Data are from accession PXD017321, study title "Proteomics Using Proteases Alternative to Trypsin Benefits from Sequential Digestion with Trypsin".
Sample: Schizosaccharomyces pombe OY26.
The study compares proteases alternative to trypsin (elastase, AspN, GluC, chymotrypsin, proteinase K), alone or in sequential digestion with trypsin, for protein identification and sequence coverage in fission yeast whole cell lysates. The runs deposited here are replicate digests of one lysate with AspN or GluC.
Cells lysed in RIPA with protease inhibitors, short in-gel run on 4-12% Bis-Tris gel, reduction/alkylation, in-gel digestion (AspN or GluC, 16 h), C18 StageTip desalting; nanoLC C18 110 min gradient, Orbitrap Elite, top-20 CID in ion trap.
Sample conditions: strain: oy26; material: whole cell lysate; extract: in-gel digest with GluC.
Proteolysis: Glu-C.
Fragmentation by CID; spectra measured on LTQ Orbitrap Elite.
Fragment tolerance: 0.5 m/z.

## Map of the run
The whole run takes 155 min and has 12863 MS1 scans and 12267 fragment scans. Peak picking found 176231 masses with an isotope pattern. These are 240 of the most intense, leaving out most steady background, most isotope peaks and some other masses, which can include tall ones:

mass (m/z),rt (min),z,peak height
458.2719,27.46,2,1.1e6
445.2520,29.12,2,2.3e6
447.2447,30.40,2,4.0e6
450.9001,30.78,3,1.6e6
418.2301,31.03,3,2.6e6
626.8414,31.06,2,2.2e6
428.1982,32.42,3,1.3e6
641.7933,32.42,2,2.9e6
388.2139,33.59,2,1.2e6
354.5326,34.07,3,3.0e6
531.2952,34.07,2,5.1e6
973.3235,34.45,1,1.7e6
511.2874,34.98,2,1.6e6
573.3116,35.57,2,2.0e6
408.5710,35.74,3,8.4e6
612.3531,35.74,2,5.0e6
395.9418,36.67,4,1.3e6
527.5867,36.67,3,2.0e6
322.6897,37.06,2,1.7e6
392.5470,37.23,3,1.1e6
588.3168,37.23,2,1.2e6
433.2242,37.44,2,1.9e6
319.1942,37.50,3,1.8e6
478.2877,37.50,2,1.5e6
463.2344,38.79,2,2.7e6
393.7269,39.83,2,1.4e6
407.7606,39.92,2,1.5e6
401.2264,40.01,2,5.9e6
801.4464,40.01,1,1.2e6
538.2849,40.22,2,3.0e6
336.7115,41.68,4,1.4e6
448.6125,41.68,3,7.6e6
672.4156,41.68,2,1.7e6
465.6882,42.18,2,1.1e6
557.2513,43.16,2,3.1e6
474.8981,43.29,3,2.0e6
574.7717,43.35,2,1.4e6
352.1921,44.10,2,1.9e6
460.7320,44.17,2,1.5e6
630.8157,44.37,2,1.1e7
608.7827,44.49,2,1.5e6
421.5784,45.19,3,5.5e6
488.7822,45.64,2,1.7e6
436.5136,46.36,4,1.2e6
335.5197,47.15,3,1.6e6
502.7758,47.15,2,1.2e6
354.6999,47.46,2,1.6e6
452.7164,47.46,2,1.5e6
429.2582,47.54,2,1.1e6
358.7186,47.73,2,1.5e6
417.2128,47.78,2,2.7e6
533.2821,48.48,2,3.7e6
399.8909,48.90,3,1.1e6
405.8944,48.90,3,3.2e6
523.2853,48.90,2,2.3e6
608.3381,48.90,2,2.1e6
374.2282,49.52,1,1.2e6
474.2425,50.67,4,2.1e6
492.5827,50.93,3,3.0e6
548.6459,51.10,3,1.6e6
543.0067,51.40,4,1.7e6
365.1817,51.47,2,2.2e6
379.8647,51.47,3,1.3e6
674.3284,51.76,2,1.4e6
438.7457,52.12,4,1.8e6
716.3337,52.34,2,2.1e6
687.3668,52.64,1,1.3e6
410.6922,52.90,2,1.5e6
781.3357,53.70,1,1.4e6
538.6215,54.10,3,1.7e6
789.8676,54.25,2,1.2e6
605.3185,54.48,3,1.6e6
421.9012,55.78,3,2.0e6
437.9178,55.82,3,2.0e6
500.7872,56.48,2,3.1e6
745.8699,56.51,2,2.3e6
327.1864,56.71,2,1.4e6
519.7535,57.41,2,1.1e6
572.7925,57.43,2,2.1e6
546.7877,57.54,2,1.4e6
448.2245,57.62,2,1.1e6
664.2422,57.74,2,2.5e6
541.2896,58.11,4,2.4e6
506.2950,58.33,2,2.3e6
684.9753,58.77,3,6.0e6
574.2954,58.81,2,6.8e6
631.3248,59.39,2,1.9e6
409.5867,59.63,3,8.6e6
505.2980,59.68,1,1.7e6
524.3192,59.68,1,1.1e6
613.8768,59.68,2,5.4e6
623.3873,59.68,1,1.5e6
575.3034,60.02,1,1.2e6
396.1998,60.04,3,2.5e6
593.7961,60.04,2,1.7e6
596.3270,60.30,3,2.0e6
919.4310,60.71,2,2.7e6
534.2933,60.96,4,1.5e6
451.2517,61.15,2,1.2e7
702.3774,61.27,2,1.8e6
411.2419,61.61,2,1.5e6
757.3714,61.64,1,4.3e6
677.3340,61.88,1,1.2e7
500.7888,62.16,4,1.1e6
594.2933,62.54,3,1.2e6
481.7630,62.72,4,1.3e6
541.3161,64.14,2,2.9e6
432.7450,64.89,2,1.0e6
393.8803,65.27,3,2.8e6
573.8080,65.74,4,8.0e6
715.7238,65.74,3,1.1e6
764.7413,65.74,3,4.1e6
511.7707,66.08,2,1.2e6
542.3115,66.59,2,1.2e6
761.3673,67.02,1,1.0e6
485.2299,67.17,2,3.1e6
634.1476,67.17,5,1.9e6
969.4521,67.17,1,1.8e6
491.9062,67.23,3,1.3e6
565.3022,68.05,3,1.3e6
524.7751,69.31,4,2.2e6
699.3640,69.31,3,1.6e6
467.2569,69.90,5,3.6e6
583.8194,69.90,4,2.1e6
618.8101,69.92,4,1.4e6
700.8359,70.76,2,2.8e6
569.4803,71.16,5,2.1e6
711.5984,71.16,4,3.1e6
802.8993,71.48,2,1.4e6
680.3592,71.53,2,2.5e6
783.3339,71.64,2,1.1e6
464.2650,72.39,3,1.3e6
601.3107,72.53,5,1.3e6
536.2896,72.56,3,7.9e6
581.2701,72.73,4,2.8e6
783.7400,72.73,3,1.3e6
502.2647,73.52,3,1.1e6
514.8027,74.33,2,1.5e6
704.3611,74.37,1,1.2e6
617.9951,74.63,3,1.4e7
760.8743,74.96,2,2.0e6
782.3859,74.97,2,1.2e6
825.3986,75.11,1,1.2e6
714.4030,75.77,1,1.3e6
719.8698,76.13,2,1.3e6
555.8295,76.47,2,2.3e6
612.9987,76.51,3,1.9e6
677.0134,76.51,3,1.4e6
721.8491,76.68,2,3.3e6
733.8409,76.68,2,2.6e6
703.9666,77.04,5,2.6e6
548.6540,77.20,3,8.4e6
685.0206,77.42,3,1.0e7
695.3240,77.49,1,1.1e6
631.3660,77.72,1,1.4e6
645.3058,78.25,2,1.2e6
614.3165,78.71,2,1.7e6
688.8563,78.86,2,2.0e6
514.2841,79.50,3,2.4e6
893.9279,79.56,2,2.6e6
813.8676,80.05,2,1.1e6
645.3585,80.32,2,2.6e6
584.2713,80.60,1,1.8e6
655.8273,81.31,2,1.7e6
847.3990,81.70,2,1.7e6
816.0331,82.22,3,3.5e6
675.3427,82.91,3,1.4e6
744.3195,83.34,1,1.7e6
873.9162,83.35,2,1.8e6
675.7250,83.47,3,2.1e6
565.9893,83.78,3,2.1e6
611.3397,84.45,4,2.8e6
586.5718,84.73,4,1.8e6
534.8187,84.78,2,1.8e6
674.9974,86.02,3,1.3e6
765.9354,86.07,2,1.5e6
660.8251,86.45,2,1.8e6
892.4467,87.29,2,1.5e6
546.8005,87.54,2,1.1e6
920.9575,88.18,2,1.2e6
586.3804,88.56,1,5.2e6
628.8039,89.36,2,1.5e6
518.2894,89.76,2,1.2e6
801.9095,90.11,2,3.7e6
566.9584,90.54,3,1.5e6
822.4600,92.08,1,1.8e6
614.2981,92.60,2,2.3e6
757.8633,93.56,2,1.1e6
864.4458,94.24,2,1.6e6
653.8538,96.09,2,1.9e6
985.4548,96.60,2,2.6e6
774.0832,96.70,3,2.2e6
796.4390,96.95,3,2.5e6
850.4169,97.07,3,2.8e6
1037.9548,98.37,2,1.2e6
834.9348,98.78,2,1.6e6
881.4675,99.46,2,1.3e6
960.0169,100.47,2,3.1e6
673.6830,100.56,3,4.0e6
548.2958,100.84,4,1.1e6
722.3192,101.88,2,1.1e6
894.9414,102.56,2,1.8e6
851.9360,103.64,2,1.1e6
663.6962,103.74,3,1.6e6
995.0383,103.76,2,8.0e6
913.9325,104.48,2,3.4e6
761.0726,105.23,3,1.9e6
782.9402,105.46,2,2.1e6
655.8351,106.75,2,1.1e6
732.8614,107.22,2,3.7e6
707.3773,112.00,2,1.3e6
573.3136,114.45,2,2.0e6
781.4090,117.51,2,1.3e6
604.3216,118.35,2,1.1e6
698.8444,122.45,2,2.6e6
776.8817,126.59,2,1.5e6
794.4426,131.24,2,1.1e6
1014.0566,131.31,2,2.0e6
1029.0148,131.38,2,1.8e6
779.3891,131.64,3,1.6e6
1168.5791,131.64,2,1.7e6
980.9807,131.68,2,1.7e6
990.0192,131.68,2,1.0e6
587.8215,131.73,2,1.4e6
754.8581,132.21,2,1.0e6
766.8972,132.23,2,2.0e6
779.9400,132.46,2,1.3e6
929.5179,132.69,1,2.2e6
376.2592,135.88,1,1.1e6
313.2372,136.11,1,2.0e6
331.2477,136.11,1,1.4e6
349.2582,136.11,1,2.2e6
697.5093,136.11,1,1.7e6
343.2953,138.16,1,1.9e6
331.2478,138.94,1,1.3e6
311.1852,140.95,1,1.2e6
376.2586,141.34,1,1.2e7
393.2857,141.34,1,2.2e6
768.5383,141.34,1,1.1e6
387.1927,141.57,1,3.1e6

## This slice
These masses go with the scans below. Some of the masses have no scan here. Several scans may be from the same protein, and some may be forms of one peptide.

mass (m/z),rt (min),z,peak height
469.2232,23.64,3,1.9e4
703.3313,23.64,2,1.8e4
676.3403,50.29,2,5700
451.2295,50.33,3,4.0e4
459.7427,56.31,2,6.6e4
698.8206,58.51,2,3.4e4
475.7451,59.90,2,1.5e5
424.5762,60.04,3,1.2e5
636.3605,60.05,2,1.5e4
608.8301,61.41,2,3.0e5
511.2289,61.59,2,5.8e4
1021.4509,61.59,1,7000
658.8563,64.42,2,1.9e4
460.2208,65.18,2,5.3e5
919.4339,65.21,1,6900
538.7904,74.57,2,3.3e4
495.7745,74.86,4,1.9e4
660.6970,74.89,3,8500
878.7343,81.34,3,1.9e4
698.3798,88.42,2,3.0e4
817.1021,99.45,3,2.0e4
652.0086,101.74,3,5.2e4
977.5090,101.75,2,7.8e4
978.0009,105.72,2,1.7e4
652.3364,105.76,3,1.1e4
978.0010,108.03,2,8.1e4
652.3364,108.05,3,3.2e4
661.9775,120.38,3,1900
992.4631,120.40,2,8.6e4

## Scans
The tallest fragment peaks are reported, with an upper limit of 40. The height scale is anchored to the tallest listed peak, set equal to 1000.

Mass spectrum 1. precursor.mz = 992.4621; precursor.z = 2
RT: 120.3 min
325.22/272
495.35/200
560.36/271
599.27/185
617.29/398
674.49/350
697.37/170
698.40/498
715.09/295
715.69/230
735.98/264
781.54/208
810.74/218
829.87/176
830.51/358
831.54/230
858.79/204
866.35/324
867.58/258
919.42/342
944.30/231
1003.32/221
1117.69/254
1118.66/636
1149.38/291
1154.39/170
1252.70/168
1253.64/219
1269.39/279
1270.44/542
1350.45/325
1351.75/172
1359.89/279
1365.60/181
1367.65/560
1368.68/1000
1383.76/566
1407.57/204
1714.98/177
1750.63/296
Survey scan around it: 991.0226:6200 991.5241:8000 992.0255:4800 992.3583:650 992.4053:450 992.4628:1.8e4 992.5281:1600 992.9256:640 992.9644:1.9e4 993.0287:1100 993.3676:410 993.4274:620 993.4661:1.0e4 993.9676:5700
Fragment matches:
560.36 y5
617.29 y6 +G
1154.39 y11
1269.39 y12 +D
715.69 b6
830.51 b7 +D
1117.69 b10 +TAD
1367.65 b12 +SY
599.27 y6-H2O
697.37 b6-H2O
698.40 b6-NH3
1407.57 b13-NH3
831.54 b7 iso1
Candidate sequences:
  LNINFIDTADSYGPEVSE [fairly high]
From: Uncharacterized oxidoreductase C215.11c (SPBC215.11c, O94315)

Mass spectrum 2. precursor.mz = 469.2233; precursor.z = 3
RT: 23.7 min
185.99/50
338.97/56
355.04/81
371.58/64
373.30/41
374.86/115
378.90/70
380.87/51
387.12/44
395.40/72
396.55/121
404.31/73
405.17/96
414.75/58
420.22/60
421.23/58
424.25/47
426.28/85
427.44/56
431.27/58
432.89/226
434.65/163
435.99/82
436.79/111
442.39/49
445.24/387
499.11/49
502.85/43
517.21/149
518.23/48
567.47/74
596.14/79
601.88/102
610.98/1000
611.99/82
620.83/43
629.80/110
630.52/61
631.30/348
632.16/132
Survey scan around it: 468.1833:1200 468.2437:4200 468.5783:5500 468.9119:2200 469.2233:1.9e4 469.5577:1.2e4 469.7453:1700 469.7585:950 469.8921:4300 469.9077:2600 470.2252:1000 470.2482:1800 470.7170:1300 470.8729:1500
Fragment matches:
445.24 y7²⁺
502.85 y8²⁺ +D
567.47 y9²⁺ +E
610.98 y10²⁺ +S
185.99 b2 +GK
517.21 b5 +SED
629.80 b11²⁺
601.88 y10-H2O²⁺
518.23 b5 iso1
Candidate sequences:
  GKSEDAKRQEEE [high]
From: Uncharacterized oxidoreductase C215.11c (SPBC215.11c, O94315)

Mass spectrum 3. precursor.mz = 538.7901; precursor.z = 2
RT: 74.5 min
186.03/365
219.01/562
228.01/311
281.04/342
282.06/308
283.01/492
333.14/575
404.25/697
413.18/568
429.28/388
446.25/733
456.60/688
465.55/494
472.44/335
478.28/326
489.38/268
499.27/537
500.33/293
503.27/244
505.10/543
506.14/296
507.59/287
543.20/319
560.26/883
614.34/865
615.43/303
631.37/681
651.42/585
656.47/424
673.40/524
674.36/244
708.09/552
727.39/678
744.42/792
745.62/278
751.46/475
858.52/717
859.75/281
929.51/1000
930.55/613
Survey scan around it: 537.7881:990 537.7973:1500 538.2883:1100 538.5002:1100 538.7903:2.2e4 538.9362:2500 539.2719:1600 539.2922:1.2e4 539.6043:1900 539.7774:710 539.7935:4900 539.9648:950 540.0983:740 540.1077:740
Fragment matches:
219.01 y2 +AE
333.14 y3 +N
446.25 y4 +L
560.26 y5 +N
673.40 y6 +L
744.42 y7 +A
186.03 b2 +GK
404.25 b4 +FA
631.37 b6 +LN
858.52 b8 +LN
929.51 b9 +A
499.27 b5-H2O
489.38 a5
674.36 y6 iso1
745.62 y7 iso1
930.55 b9 iso1
Candidate sequences:
  GKFALNLNAE [high]
From: UPF0587 protein C2D10.03c (Ess1, O74797)

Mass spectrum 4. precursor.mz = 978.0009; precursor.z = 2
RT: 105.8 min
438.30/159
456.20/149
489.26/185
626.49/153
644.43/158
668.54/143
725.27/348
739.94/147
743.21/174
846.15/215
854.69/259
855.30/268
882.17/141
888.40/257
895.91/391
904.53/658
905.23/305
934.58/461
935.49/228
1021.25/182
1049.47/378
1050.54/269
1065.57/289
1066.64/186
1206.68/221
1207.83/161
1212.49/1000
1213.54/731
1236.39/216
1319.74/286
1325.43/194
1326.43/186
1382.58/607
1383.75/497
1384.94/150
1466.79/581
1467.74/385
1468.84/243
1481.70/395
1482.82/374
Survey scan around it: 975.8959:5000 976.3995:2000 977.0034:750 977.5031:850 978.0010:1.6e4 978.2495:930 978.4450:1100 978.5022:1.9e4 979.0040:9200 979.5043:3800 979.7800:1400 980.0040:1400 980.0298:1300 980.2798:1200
Fragment matches:
489.26 y4
934.58 y8
1049.47 y9 +N(deam)
1212.49 y10 +Y
1325.43 y11 +I
1382.58 y12 +G
1481.70 y13 +V
743.21 b8
1021.25 b10 +YN(deam)
1206.68 b12 +GK
1319.74 b13 +L
1466.79 b14 +F
904.53 b17²⁺ +NQV
456.20 b5-H2O
888.40 b9-H2O
935.49 y8 iso1
1050.54 y9 iso1
1207.83 b12 iso1
1213.54 y10 iso1
1326.43 y11 iso1
1383.75 y12 iso1
1467.74 b14 iso1
1482.82 y13 iso1
Candidate sequences:
  MVGSVVGIYN(deam)GKLFNQVE [high]
From: Small ribosomal subunit protein uS19A (rps1501, O94715) (or a close relative)

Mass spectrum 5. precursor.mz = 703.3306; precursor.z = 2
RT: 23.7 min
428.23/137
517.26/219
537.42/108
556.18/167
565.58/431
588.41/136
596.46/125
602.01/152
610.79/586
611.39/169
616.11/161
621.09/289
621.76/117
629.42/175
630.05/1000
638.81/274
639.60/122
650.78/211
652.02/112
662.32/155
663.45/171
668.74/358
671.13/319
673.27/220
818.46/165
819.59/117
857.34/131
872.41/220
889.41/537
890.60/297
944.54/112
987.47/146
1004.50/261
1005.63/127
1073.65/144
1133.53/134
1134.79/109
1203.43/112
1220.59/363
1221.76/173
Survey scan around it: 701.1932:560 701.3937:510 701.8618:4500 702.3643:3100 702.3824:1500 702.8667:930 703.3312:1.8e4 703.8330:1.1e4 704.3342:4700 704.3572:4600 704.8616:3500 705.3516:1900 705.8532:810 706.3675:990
Same neutral mass as scan 2, at another charge and at about the same time. Shared peaks include that scan's b5, b11²⁺ and y10²⁺.
Fragment matches:
818.46 y6
889.41 y7 +A
1004.50 y8 +D
1133.53 y9 +E
1220.59 y10 +S
610.79 y10²⁺
517.26 b5
588.41 b6 +A
565.58 b10²⁺
630.05 b11²⁺ +E
673.27 y5-NH3
987.47 y8-NH3
872.41 b8 or y7-NH3
890.60 y7 iso1
1005.63 y8 iso1
1221.76 y10 iso1
Candidate sequences:
  GKSEDAKRQEEE [high]
From: Uncharacterized oxidoreductase C215.11c (SPBC215.11c, O94315)

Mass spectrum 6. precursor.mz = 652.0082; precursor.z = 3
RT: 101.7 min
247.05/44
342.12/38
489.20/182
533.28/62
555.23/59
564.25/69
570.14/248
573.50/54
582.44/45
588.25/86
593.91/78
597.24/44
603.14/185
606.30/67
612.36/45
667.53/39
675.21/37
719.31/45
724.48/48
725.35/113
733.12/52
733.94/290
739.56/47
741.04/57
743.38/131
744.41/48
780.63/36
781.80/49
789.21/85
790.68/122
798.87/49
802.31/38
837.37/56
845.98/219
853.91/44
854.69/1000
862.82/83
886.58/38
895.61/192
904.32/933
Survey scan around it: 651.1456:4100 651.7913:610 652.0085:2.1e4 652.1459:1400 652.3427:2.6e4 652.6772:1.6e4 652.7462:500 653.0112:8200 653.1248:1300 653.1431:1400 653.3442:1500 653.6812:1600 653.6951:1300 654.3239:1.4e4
Compared with scan 4, this peptide measures about 0.98 Da lighter. Shared peaks include that scan's b8, b17²⁺ and y4.
Fragment matches:
247.05 y2 +VE
489.20 y4 +NQ
606.30 y10²⁺
741.04 y13²⁺ +VGI
862.82 y16²⁺ +GSV
743.38 b8
603.14 b12²⁺
854.69 b16²⁺
904.32 b17²⁺ +V
555.23 b6-H2O
612.36 b7-H2O
725.35 b8-H2O
790.68 y14²⁺ or b15²⁺
744.41 b8 iso1
Candidate sequences:
  MVGSVVGIYNGKLFNQVE [high]
From: Small ribosomal subunit protein uS19A (rps1501, O94715) (or a close relative)

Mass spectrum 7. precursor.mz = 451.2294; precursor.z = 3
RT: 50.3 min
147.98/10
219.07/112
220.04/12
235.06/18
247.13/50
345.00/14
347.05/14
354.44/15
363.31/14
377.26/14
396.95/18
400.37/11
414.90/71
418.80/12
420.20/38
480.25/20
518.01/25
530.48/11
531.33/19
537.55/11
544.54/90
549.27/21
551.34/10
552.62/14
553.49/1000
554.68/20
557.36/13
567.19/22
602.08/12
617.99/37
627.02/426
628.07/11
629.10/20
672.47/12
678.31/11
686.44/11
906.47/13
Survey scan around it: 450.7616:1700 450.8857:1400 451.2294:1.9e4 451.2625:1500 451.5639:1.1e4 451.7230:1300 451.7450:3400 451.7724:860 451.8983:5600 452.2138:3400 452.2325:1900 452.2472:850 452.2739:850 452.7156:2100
Fragment matches:
420.20 y4
549.27 y5 +E
678.31 y6 +E
518.01 y9²⁺ +KLD
553.49 y10²⁺ +A
627.02 y11²⁺ +F
247.13 b2 +VF
544.54 y10-H2O²⁺
617.99 y11-H2O²⁺
219.07 a2
Candidate sequences:
  VFAKLDEEGKSE [high]
From: Uncharacterized oxidoreductase C215.11c (SPBC215.11c, O94315)

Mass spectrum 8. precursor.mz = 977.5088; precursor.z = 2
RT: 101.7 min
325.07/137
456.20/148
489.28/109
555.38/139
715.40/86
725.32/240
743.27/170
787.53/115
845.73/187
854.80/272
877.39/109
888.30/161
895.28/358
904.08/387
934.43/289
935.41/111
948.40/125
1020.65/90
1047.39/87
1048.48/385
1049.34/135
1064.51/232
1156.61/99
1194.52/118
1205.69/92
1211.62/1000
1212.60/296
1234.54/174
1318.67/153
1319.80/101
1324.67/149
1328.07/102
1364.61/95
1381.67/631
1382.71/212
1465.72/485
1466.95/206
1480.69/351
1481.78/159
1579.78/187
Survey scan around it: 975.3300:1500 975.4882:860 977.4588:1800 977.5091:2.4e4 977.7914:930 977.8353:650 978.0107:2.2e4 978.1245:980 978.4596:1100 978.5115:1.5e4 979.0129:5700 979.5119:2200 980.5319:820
The same neutral mass as scan 6, at another charge and at about the same time. Shared peaks include that scan's b8, b17²⁺ and y4.
Fragment matches:
489.28 y4
877.39 y7 +KLF
934.43 y8 +G
1048.48 y9 +N
1211.62 y10 +Y
1324.67 y11 +I
1381.67 y12 +G
1480.69 y13 +V
743.27 b8
1205.69 b12
1318.67 b13 +L
1465.72 b14 +F
904.08 b17²⁺ +NQV
1194.52 y10-NH3
1364.61 y12-NH3
456.20 b5-H2O
555.38 b6-H2O
725.32 b8-H2O
715.40 a8
1579.78 y14 or b15
935.41 y8 iso1
1049.34 y9 iso1
1212.60 y10 iso1
1319.80 b13 iso1
1382.71 y12 iso1
1481.78 y13 iso1
Candidate sequences:
  MVGSVVGIYNGKLFNQVE [high]
From: Small ribosomal subunit protein uS19A (rps1501, O94715) (or a close relative)

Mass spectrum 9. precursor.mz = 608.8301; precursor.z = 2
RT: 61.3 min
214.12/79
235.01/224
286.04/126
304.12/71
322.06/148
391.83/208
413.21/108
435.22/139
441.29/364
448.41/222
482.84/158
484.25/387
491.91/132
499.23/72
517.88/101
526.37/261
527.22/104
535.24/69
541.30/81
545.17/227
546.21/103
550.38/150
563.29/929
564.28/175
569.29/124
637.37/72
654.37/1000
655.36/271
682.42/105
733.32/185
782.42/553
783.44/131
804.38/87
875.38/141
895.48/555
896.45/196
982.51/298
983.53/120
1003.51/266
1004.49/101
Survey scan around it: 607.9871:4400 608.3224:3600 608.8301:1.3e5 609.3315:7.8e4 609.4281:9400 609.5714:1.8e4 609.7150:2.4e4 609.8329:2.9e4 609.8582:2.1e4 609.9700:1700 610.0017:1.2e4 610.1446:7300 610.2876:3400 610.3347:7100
Fragment matches:
235.01 y2 +SE
322.06 y3 +S
435.22 y4 +L
563.29 y5 +Q
733.32 y7 +GI
804.38 y8 +A
875.38 y9 +A
1003.51 y10 +K
214.12 b2 +NV
413.21 b4 +KA
484.25 b5 +A
541.30 b6 +G
654.37 b7 +I
782.42 b8 +Q
391.83 b8²⁺
895.48 b9 +L
448.41 b9²⁺
982.51 b10 +S
491.91 b10²⁺
535.24 b11²⁺ +S
304.12 y3-H2O
545.17 y5-H2O
637.37 b7-NH3
564.28 y5 iso1
655.36 b7 iso1
783.44 b8 iso1
896.45 b9 iso1
983.53 b10 iso1
1004.49 y10 iso1
Candidate sequences:
  NVKAAGIQLSSE [high]
From: Uncharacterized oxidoreductase C215.11c (SPBC215.11c, O94315)

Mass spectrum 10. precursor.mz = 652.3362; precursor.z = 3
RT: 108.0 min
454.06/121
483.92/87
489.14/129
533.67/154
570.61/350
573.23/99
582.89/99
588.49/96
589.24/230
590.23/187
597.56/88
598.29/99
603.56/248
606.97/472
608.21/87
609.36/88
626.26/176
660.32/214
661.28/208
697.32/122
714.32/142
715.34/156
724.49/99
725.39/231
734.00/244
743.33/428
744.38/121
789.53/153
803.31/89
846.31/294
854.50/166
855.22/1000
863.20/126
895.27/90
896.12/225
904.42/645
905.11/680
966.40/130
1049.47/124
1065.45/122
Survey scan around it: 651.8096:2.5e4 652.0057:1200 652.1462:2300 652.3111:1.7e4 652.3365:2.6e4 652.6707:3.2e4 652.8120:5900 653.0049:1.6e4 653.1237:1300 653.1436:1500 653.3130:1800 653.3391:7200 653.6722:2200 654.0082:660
Same neutral mass as scan 4, in a different charge state, but 2 min later. Shared peaks include scan 4's b8, b17²⁺, y4 and y9.
Fragment matches:
489.14 y4
1049.47 y9
606.97 y10²⁺ +Y
863.20 y16²⁺
573.23 b6
743.33 b8 +GI
454.06 b9²⁺ +Y
660.32 b13²⁺
734.00 b14²⁺ +F
855.22 b16²⁺ +NQ
904.42 b17²⁺ +V
744.38 b8 iso1
Candidate sequences:
  MVGSVVGIYN(deam)GKLFNQVE [fairly high]
From: Small ribosomal subunit protein uS19A (rps1501, O94715) (or a close relative)

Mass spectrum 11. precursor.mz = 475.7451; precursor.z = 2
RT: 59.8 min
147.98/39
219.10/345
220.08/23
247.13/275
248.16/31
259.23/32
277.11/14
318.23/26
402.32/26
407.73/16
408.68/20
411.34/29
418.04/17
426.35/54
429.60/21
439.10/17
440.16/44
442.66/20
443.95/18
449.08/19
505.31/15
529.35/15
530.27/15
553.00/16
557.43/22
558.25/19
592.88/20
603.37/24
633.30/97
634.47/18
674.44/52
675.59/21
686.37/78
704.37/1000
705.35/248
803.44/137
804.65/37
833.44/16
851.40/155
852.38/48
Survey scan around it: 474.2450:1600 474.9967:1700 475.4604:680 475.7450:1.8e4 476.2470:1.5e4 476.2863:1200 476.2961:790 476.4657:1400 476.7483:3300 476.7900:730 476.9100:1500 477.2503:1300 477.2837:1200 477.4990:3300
Relative to scan 7, this peptide measures about 401.19 Da lighter. Recurring here: that scan's b2. Shifted by that mass, divided by the ion's charge: that scan's y5 to 147.98 (y1 here), y6 to 277.11 (y2 here), y11²⁺ to 426.35 (y7²⁺ here).
Fragment matches:
147.98 y1 +E
277.11 y2 +E
633.30 y5 +KLD
704.37 y6 +A
851.40 y7 +F
426.35 y7²⁺
247.13 b2 +VF
318.23 b3 +A
674.44 b6 +KLD
803.44 b7 +E
402.32 b7²⁺
259.23 y2-H2O
686.37 y6-H2O
219.10 a2
634.47 y5 iso1
675.59 b6 iso1
705.35 y6 iso1
852.38 y7 iso1
Candidate sequences:
  VFAKLDEE [high]
From: Uncharacterized oxidoreductase C215.11c (SPBC215.11c, O94315)

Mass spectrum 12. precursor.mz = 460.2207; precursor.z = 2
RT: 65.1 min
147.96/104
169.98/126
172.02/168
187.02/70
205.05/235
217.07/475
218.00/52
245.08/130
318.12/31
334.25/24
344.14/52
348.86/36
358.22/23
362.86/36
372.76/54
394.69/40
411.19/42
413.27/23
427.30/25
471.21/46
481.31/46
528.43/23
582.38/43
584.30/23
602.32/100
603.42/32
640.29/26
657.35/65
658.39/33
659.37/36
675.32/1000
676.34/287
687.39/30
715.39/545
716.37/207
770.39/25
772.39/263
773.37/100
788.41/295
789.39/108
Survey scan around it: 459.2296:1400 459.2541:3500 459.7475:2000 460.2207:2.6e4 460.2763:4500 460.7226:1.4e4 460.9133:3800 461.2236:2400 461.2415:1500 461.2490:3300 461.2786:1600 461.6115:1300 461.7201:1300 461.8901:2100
Fragment matches:
147.96 y1 +E
205.05 y2 +G
318.12 y3 +L
481.31 y4 +Y
675.32 y6 +GH
788.41 y7 +I
394.69 y7²⁺
245.08 b2 +MI
602.32 b5 +GHY
715.39 b6 +L
772.39 b7 +G
187.02 y2-H2O
657.35 y6-H2O
770.39 y7-H2O
584.30 b5-H2O
217.07 a2
411.19 a4
687.39 a6
603.42 b5 iso1
658.39 y6-H2O iso1
676.34 y6 iso1
716.37 b6 iso1
773.37 b7 iso1
789.39 y7 iso1
Candidate sequences:
  MIGHYLGE [high]
From: Small ribosomal subunit protein uS19A (rps1501, O94715) (or a close relative)

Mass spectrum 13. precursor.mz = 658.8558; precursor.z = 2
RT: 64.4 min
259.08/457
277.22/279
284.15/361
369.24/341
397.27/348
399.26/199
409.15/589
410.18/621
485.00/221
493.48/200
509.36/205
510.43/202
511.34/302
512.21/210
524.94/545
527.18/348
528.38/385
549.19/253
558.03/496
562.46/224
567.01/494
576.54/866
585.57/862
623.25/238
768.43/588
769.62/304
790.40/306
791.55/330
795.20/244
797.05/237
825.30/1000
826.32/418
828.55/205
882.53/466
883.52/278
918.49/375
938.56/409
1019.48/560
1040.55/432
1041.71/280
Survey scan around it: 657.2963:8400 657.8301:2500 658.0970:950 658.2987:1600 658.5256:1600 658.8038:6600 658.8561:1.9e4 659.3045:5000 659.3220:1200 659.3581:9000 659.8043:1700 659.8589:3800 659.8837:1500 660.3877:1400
Fragment matches:
277.22 y2 +EE
549.19 y5 +NSA
790.40 y7 +KL
918.49 y8 +Q
1019.48 y9 +T
567.01 y10²⁺ +L
623.25 y11²⁺ +L
399.26 b4
527.18 b5 +Q
768.43 b7 +KL
882.53 b8 +N
1040.55 b10 +SA
509.36 b5-H2O
769.62 b7 iso1
883.52 b8 iso1
1041.71 b10 iso1
Candidate sequences:
  ALLTQKLNSAEE [high]
From: Probable prefoldin subunit 3 (SPAC3H8.07c, Q10143)

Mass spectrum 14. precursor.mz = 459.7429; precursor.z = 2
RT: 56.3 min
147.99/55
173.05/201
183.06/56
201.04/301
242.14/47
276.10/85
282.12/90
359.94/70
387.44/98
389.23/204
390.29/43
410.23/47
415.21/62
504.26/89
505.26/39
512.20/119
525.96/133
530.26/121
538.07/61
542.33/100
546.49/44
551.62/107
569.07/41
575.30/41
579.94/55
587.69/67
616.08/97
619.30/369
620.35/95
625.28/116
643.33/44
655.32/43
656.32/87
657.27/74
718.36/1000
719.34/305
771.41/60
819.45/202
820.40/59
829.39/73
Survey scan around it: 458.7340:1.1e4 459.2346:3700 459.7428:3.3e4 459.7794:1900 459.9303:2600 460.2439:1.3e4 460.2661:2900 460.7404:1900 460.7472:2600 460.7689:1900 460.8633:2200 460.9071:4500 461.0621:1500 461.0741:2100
Fragment matches:
147.99 y1 +E
276.10 y2 +K
389.23 y3 +I
504.26 y4 +D
619.30 y5 +D
718.36 y6 +V
819.45 y7 +T
410.23 y7²⁺
201.04 b2 +VT
415.21 b4 +VD
530.26 b5 +D
643.33 b6 +I
771.41 b7 +K
183.06 b2-H2O
282.12 b3-H2O
512.20 b5-H2O
625.28 b6-H2O
173.05 a2
390.29 y3 iso1
505.26 y4 iso1
620.35 y5 iso1
719.34 y6 iso1
820.40 y7 iso1
Candidate sequences:
  VTVDDIKE [high]
From: Uncharacterized oxidoreductase C215.11c (SPBC215.11c, O94315)

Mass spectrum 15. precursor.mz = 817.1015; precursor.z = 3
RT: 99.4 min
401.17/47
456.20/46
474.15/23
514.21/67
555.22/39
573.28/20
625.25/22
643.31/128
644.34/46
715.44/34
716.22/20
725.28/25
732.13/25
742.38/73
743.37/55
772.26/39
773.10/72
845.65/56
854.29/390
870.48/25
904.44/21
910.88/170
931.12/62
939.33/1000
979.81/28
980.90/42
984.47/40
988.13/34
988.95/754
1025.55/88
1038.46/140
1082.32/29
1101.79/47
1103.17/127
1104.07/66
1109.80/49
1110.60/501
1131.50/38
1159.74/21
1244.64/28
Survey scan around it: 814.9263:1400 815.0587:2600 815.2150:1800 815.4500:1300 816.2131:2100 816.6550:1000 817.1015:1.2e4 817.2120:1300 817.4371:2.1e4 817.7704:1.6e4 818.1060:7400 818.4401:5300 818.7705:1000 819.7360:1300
Relative to scan 6, this peptide measures about 495.28 Da heavier. Shifted by that mass, divided by the ion's charge: that scan's y2 to 742.38 (y6 here), y4 to 984.47 (y8 here), y13²⁺ to 988.95 (y17²⁺ here).
Fragment matches:
401.17 y3 +RPE
514.21 y4 +I
643.31 y5 +E
742.38 y6 +V
870.48 y7 +Q
984.47 y8 +N
1131.50 y9 +F
1244.64 y10 +L
910.88 y15²⁺
939.33 y16²⁺ +G
988.95 y17²⁺ +V
1038.46 y18²⁺ +V
1159.74 y21²⁺ +VGS
474.15 b5
573.28 b6 +V
1103.17 b20²⁺
625.25 y5-H2O
456.20 b5-H2O
555.22 b6-H2O
854.29 b16²⁺ or y14²⁺
644.34 y5 iso1
Candidate sequences:
  MVGSVVGIYNGKLFNQVEIRPE [high]
From: Small ribosomal subunit protein uS19A (rps1501, O94715) (or a close relative)

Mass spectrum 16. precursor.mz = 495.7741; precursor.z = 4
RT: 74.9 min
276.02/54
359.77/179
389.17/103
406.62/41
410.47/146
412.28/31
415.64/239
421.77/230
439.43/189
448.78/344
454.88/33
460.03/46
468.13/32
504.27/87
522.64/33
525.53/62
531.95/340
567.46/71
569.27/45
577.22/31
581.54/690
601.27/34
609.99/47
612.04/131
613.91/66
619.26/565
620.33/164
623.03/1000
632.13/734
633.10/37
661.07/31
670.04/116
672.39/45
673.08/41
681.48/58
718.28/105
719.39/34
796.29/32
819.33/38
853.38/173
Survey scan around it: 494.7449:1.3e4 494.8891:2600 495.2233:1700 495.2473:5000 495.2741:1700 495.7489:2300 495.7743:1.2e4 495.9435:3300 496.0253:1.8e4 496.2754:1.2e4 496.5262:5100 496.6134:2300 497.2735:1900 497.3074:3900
Relative to scan 14, this peptide measures about 1061.60 Da heavier. Recurring here: scan 14's y2, y3, y4, y5, y6, y7 and y7²⁺.
Fragment matches:
276.02 y2 +KE
389.17 y3 +I
504.27 y4 +D
619.26 y5 +D
718.28 y6 +V
359.77 y6²⁺
819.33 y7 +T
410.47 y7²⁺
577.22 b5
531.95 b10²⁺
581.54 b11²⁺ +V
632.13 b12²⁺ +T
421.77 b12³⁺
681.48 b13²⁺ +V
796.29 b15²⁺ +DD
853.38 b16²⁺ +I
601.27 y5-H2O
623.03 b12-H2O²⁺
412.28 a4
620.33 y5 iso1
719.39 y6 iso1
Candidate sequences:
  GLIRHVGLSEVTVDDIKE [high]
From: Uncharacterized oxidoreductase C215.11c (SPBC215.11c, O94315)

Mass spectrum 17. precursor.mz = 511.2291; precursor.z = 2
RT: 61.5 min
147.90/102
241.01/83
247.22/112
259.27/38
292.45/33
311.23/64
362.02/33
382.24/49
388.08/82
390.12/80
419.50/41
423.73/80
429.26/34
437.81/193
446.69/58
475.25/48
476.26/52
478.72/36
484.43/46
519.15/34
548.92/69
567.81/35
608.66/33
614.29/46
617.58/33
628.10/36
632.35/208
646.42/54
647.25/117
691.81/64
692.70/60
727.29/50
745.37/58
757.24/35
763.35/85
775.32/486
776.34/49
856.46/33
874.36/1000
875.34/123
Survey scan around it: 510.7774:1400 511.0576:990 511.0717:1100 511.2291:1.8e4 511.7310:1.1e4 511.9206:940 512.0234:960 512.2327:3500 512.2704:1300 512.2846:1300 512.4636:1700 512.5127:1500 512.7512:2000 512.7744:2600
Fragment matches:
147.90 y1 +E
247.22 y2 +V
632.35 y5 +EKQ
763.35 y6 +M
382.24 y6²⁺
446.69 y7²⁺ +E
390.12 b3 +(ac)-SEM
519.15 b4 +E
647.25 b5 +K
775.32 b6 +Q
388.08 b6²⁺
874.36 b7 +V
614.29 y5-H2O
745.37 y6-H2O
241.01 b2-H2O
757.24 b6-H2O
856.46 b7-H2O
437.81 b7²⁺ or y7-H2O²⁺
776.34 b6 iso1
Candidate sequences:
  (ac)-SEMEKQVE [high]
From: Aspartate--tRNA ligase, cytoplasmic (dps1, O74407)

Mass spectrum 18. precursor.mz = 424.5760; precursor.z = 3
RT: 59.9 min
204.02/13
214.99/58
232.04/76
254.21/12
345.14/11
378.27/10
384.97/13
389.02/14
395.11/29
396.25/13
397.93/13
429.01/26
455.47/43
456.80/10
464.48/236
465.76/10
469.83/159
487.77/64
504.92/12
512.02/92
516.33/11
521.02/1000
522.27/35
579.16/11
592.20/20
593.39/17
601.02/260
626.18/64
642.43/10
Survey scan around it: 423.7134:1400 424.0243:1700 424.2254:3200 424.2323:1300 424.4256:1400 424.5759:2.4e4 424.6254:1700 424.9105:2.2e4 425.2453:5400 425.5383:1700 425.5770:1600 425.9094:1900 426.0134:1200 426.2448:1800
Fragment matches:
429.01 y7²⁺
464.48 y8²⁺ +A
521.02 y9²⁺ +I
601.02 y10²⁺ +C(cam)
232.04 b2 +AC(cam)
455.47 y8-H2O²⁺
512.02 y9-H2O²⁺
Candidate sequences:
  AC(cam)IATLKRLPE [high]
From: Uncharacterized oxidoreductase C215.11c (SPBC215.11c, O94315)

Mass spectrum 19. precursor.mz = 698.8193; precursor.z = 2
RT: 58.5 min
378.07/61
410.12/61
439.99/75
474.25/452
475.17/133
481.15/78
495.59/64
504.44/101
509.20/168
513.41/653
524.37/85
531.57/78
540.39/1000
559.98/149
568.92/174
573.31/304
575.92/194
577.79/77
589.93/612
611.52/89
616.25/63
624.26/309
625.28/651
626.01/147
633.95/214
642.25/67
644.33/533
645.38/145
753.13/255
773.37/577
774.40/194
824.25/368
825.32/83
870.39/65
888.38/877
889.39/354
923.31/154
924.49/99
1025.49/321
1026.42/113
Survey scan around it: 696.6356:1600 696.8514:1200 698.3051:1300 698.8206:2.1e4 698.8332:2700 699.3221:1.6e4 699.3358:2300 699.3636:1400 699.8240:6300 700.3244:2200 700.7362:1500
Fragment matches:
474.25 y4
573.31 y5 +V
644.33 y6 +A
773.37 y7 +E
888.38 y8 +D
1025.49 y9 +H
513.41 y9²⁺
577.79 y10²⁺ +E
642.25 y11²⁺ +E
509.20 b4
624.26 b5 +D
753.13 b6 +E
824.25 b7 +A
923.31 b8 +V
540.39 b9²⁺ +R
589.93 b10²⁺ +V
625.28 b11²⁺ +A
378.07 y7-H2O²⁺
870.39 y8-H2O
504.44 y9-H2O²⁺
568.92 y10-H2O²⁺
481.15 a4
475.17 y4 iso1
645.38 y6 iso1
774.40 y7 iso1
825.32 b7 iso1
889.39 y8 iso1
924.49 b8 iso1
1026.42 y9 iso1
Candidate sequences:
  (ac)-AEEHDEAVRVAE [high]
From: Small ribosomal subunit protein uS19A (rps1501, O94715)

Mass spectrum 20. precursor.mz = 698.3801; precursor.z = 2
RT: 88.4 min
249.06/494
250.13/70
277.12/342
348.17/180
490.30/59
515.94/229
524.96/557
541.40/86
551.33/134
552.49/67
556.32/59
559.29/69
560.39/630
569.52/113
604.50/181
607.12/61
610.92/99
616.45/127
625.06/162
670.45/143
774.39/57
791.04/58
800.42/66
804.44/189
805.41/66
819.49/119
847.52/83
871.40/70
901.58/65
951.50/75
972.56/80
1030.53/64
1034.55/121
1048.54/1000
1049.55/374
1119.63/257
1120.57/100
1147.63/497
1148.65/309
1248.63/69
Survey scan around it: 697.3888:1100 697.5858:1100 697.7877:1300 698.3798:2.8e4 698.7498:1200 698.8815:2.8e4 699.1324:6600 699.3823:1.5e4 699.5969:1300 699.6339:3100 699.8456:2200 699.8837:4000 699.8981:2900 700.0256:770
Fragment matches:
249.06 y2 +TE
490.30 y4 +KI
604.50 y5 +N
804.44 y7 +TV
951.50 y8 +F
1048.54 y9 +P
524.96 y9²⁺
1119.63 y10 +A
560.39 y10²⁺
277.12 b2 +IY
348.17 b3 +A
1034.55 b9
1147.63 b10 +I
1248.63 b11 +T
625.06 b11²⁺
1030.53 y9-H2O
515.94 y9-H2O²⁺
551.33 y10-H2O²⁺
774.39 b7-H2O
805.41 y7 iso1
1049.55 y9 iso1
1120.57 y10 iso1
1148.65 b10 iso1
Candidate sequences:
  IYAPFTVNKITE [high]
From: Uncharacterized FAD-binding protein C17H9.12c (SPAC17H9.12c, O13809)

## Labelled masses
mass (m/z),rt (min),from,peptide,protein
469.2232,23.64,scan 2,GKSEDAKRQEEE,SPBC215.11c
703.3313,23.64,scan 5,GKSEDAKRQEEE,SPBC215.11c
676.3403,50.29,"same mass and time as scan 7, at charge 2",VFAKLDEEGKSE,SPBC215.11c
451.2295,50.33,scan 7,VFAKLDEEGKSE,SPBC215.11c
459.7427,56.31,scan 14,VTVDDIKE,SPBC215.11c
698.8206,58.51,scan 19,(ac)-AEEHDEAVRVAE,rps1501
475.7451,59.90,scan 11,VFAKLDEE,SPBC215.11c
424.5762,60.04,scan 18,AC(cam)IATLKRLPE,SPBC215.11c
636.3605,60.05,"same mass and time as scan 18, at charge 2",AC(cam)IATLKRLPE,SPBC215.11c
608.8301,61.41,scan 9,NVKAAGIQLSSE,SPBC215.11c
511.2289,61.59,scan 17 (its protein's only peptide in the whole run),(ac)-SEMEKQVE,dps1 (rests on one peptide)
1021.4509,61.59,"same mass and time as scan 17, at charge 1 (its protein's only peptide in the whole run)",(ac)-SEMEKQVE,dps1 (rests on one peptide)
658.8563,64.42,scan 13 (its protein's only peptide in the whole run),ALLTQKLNSAEE,SPAC3H8.07c (rests on one peptide)
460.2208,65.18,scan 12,MIGHYLGE,rps1501 (or a close relative)
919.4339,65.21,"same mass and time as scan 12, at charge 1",MIGHYLGE,rps1501 (or a close relative)
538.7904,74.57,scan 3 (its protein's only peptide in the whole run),GKFALNLNAE,Ess1 (rests on one peptide)
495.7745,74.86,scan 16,GLIRHVGLSEVTVDDIKE,SPBC215.11c
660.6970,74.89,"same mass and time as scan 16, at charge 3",GLIRHVGLSEVTVDDIKE,SPBC215.11c
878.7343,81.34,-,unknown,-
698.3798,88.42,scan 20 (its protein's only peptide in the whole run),IYAPFTVNKITE,SPAC17H9.12c (rests on one peptide)
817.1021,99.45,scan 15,MVGSVVGIYNGKLFNQVEIRPE,rps1501 (or a close relative)
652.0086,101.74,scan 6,MVGSVVGIYNGKLFNQVE,rps1501 (or a close relative)
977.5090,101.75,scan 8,MVGSVVGIYNGKLFNQVE,rps1501 (or a close relative)
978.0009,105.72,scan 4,MVGSVVGIYN(deam)GKLFNQVE,rps1501 (or a close relative)
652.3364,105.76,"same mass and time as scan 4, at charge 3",MVGSVVGIYN(deam)GKLFNQVE,rps1501 (or a close relative)
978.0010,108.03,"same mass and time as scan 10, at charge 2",MVGSVVGIYN(deam)GKLFNQVE,rps1501 (or a close relative)
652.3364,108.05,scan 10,MVGSVVGIYN(deam)GKLFNQVE,rps1501 (or a close relative)
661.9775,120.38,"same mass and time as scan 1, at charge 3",LNINFIDTADSYGPEVSE,SPBC215.11c
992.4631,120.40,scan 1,LNINFIDTADSYGPEVSE,SPBC215.11c

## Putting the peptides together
- Scans 1, 2, 5, 7, 9, 11, 14, 16 and 18: 8 peptides of Uncharacterized oxidoreductase C215.11c (SPBC215.11c, O94315). These scans cover residues 49-77, 159-176 and 270-301 of its 306 residues.
- Scans 4, 6, 8, 10, 12, 15 and 19: 4 peptides of Small ribosomal subunit protein uS19A (rps1501, O94715). These scans cover residues 2-13 and 97-126 of its 153 residues. 3 of the peptides could also come from a close relative.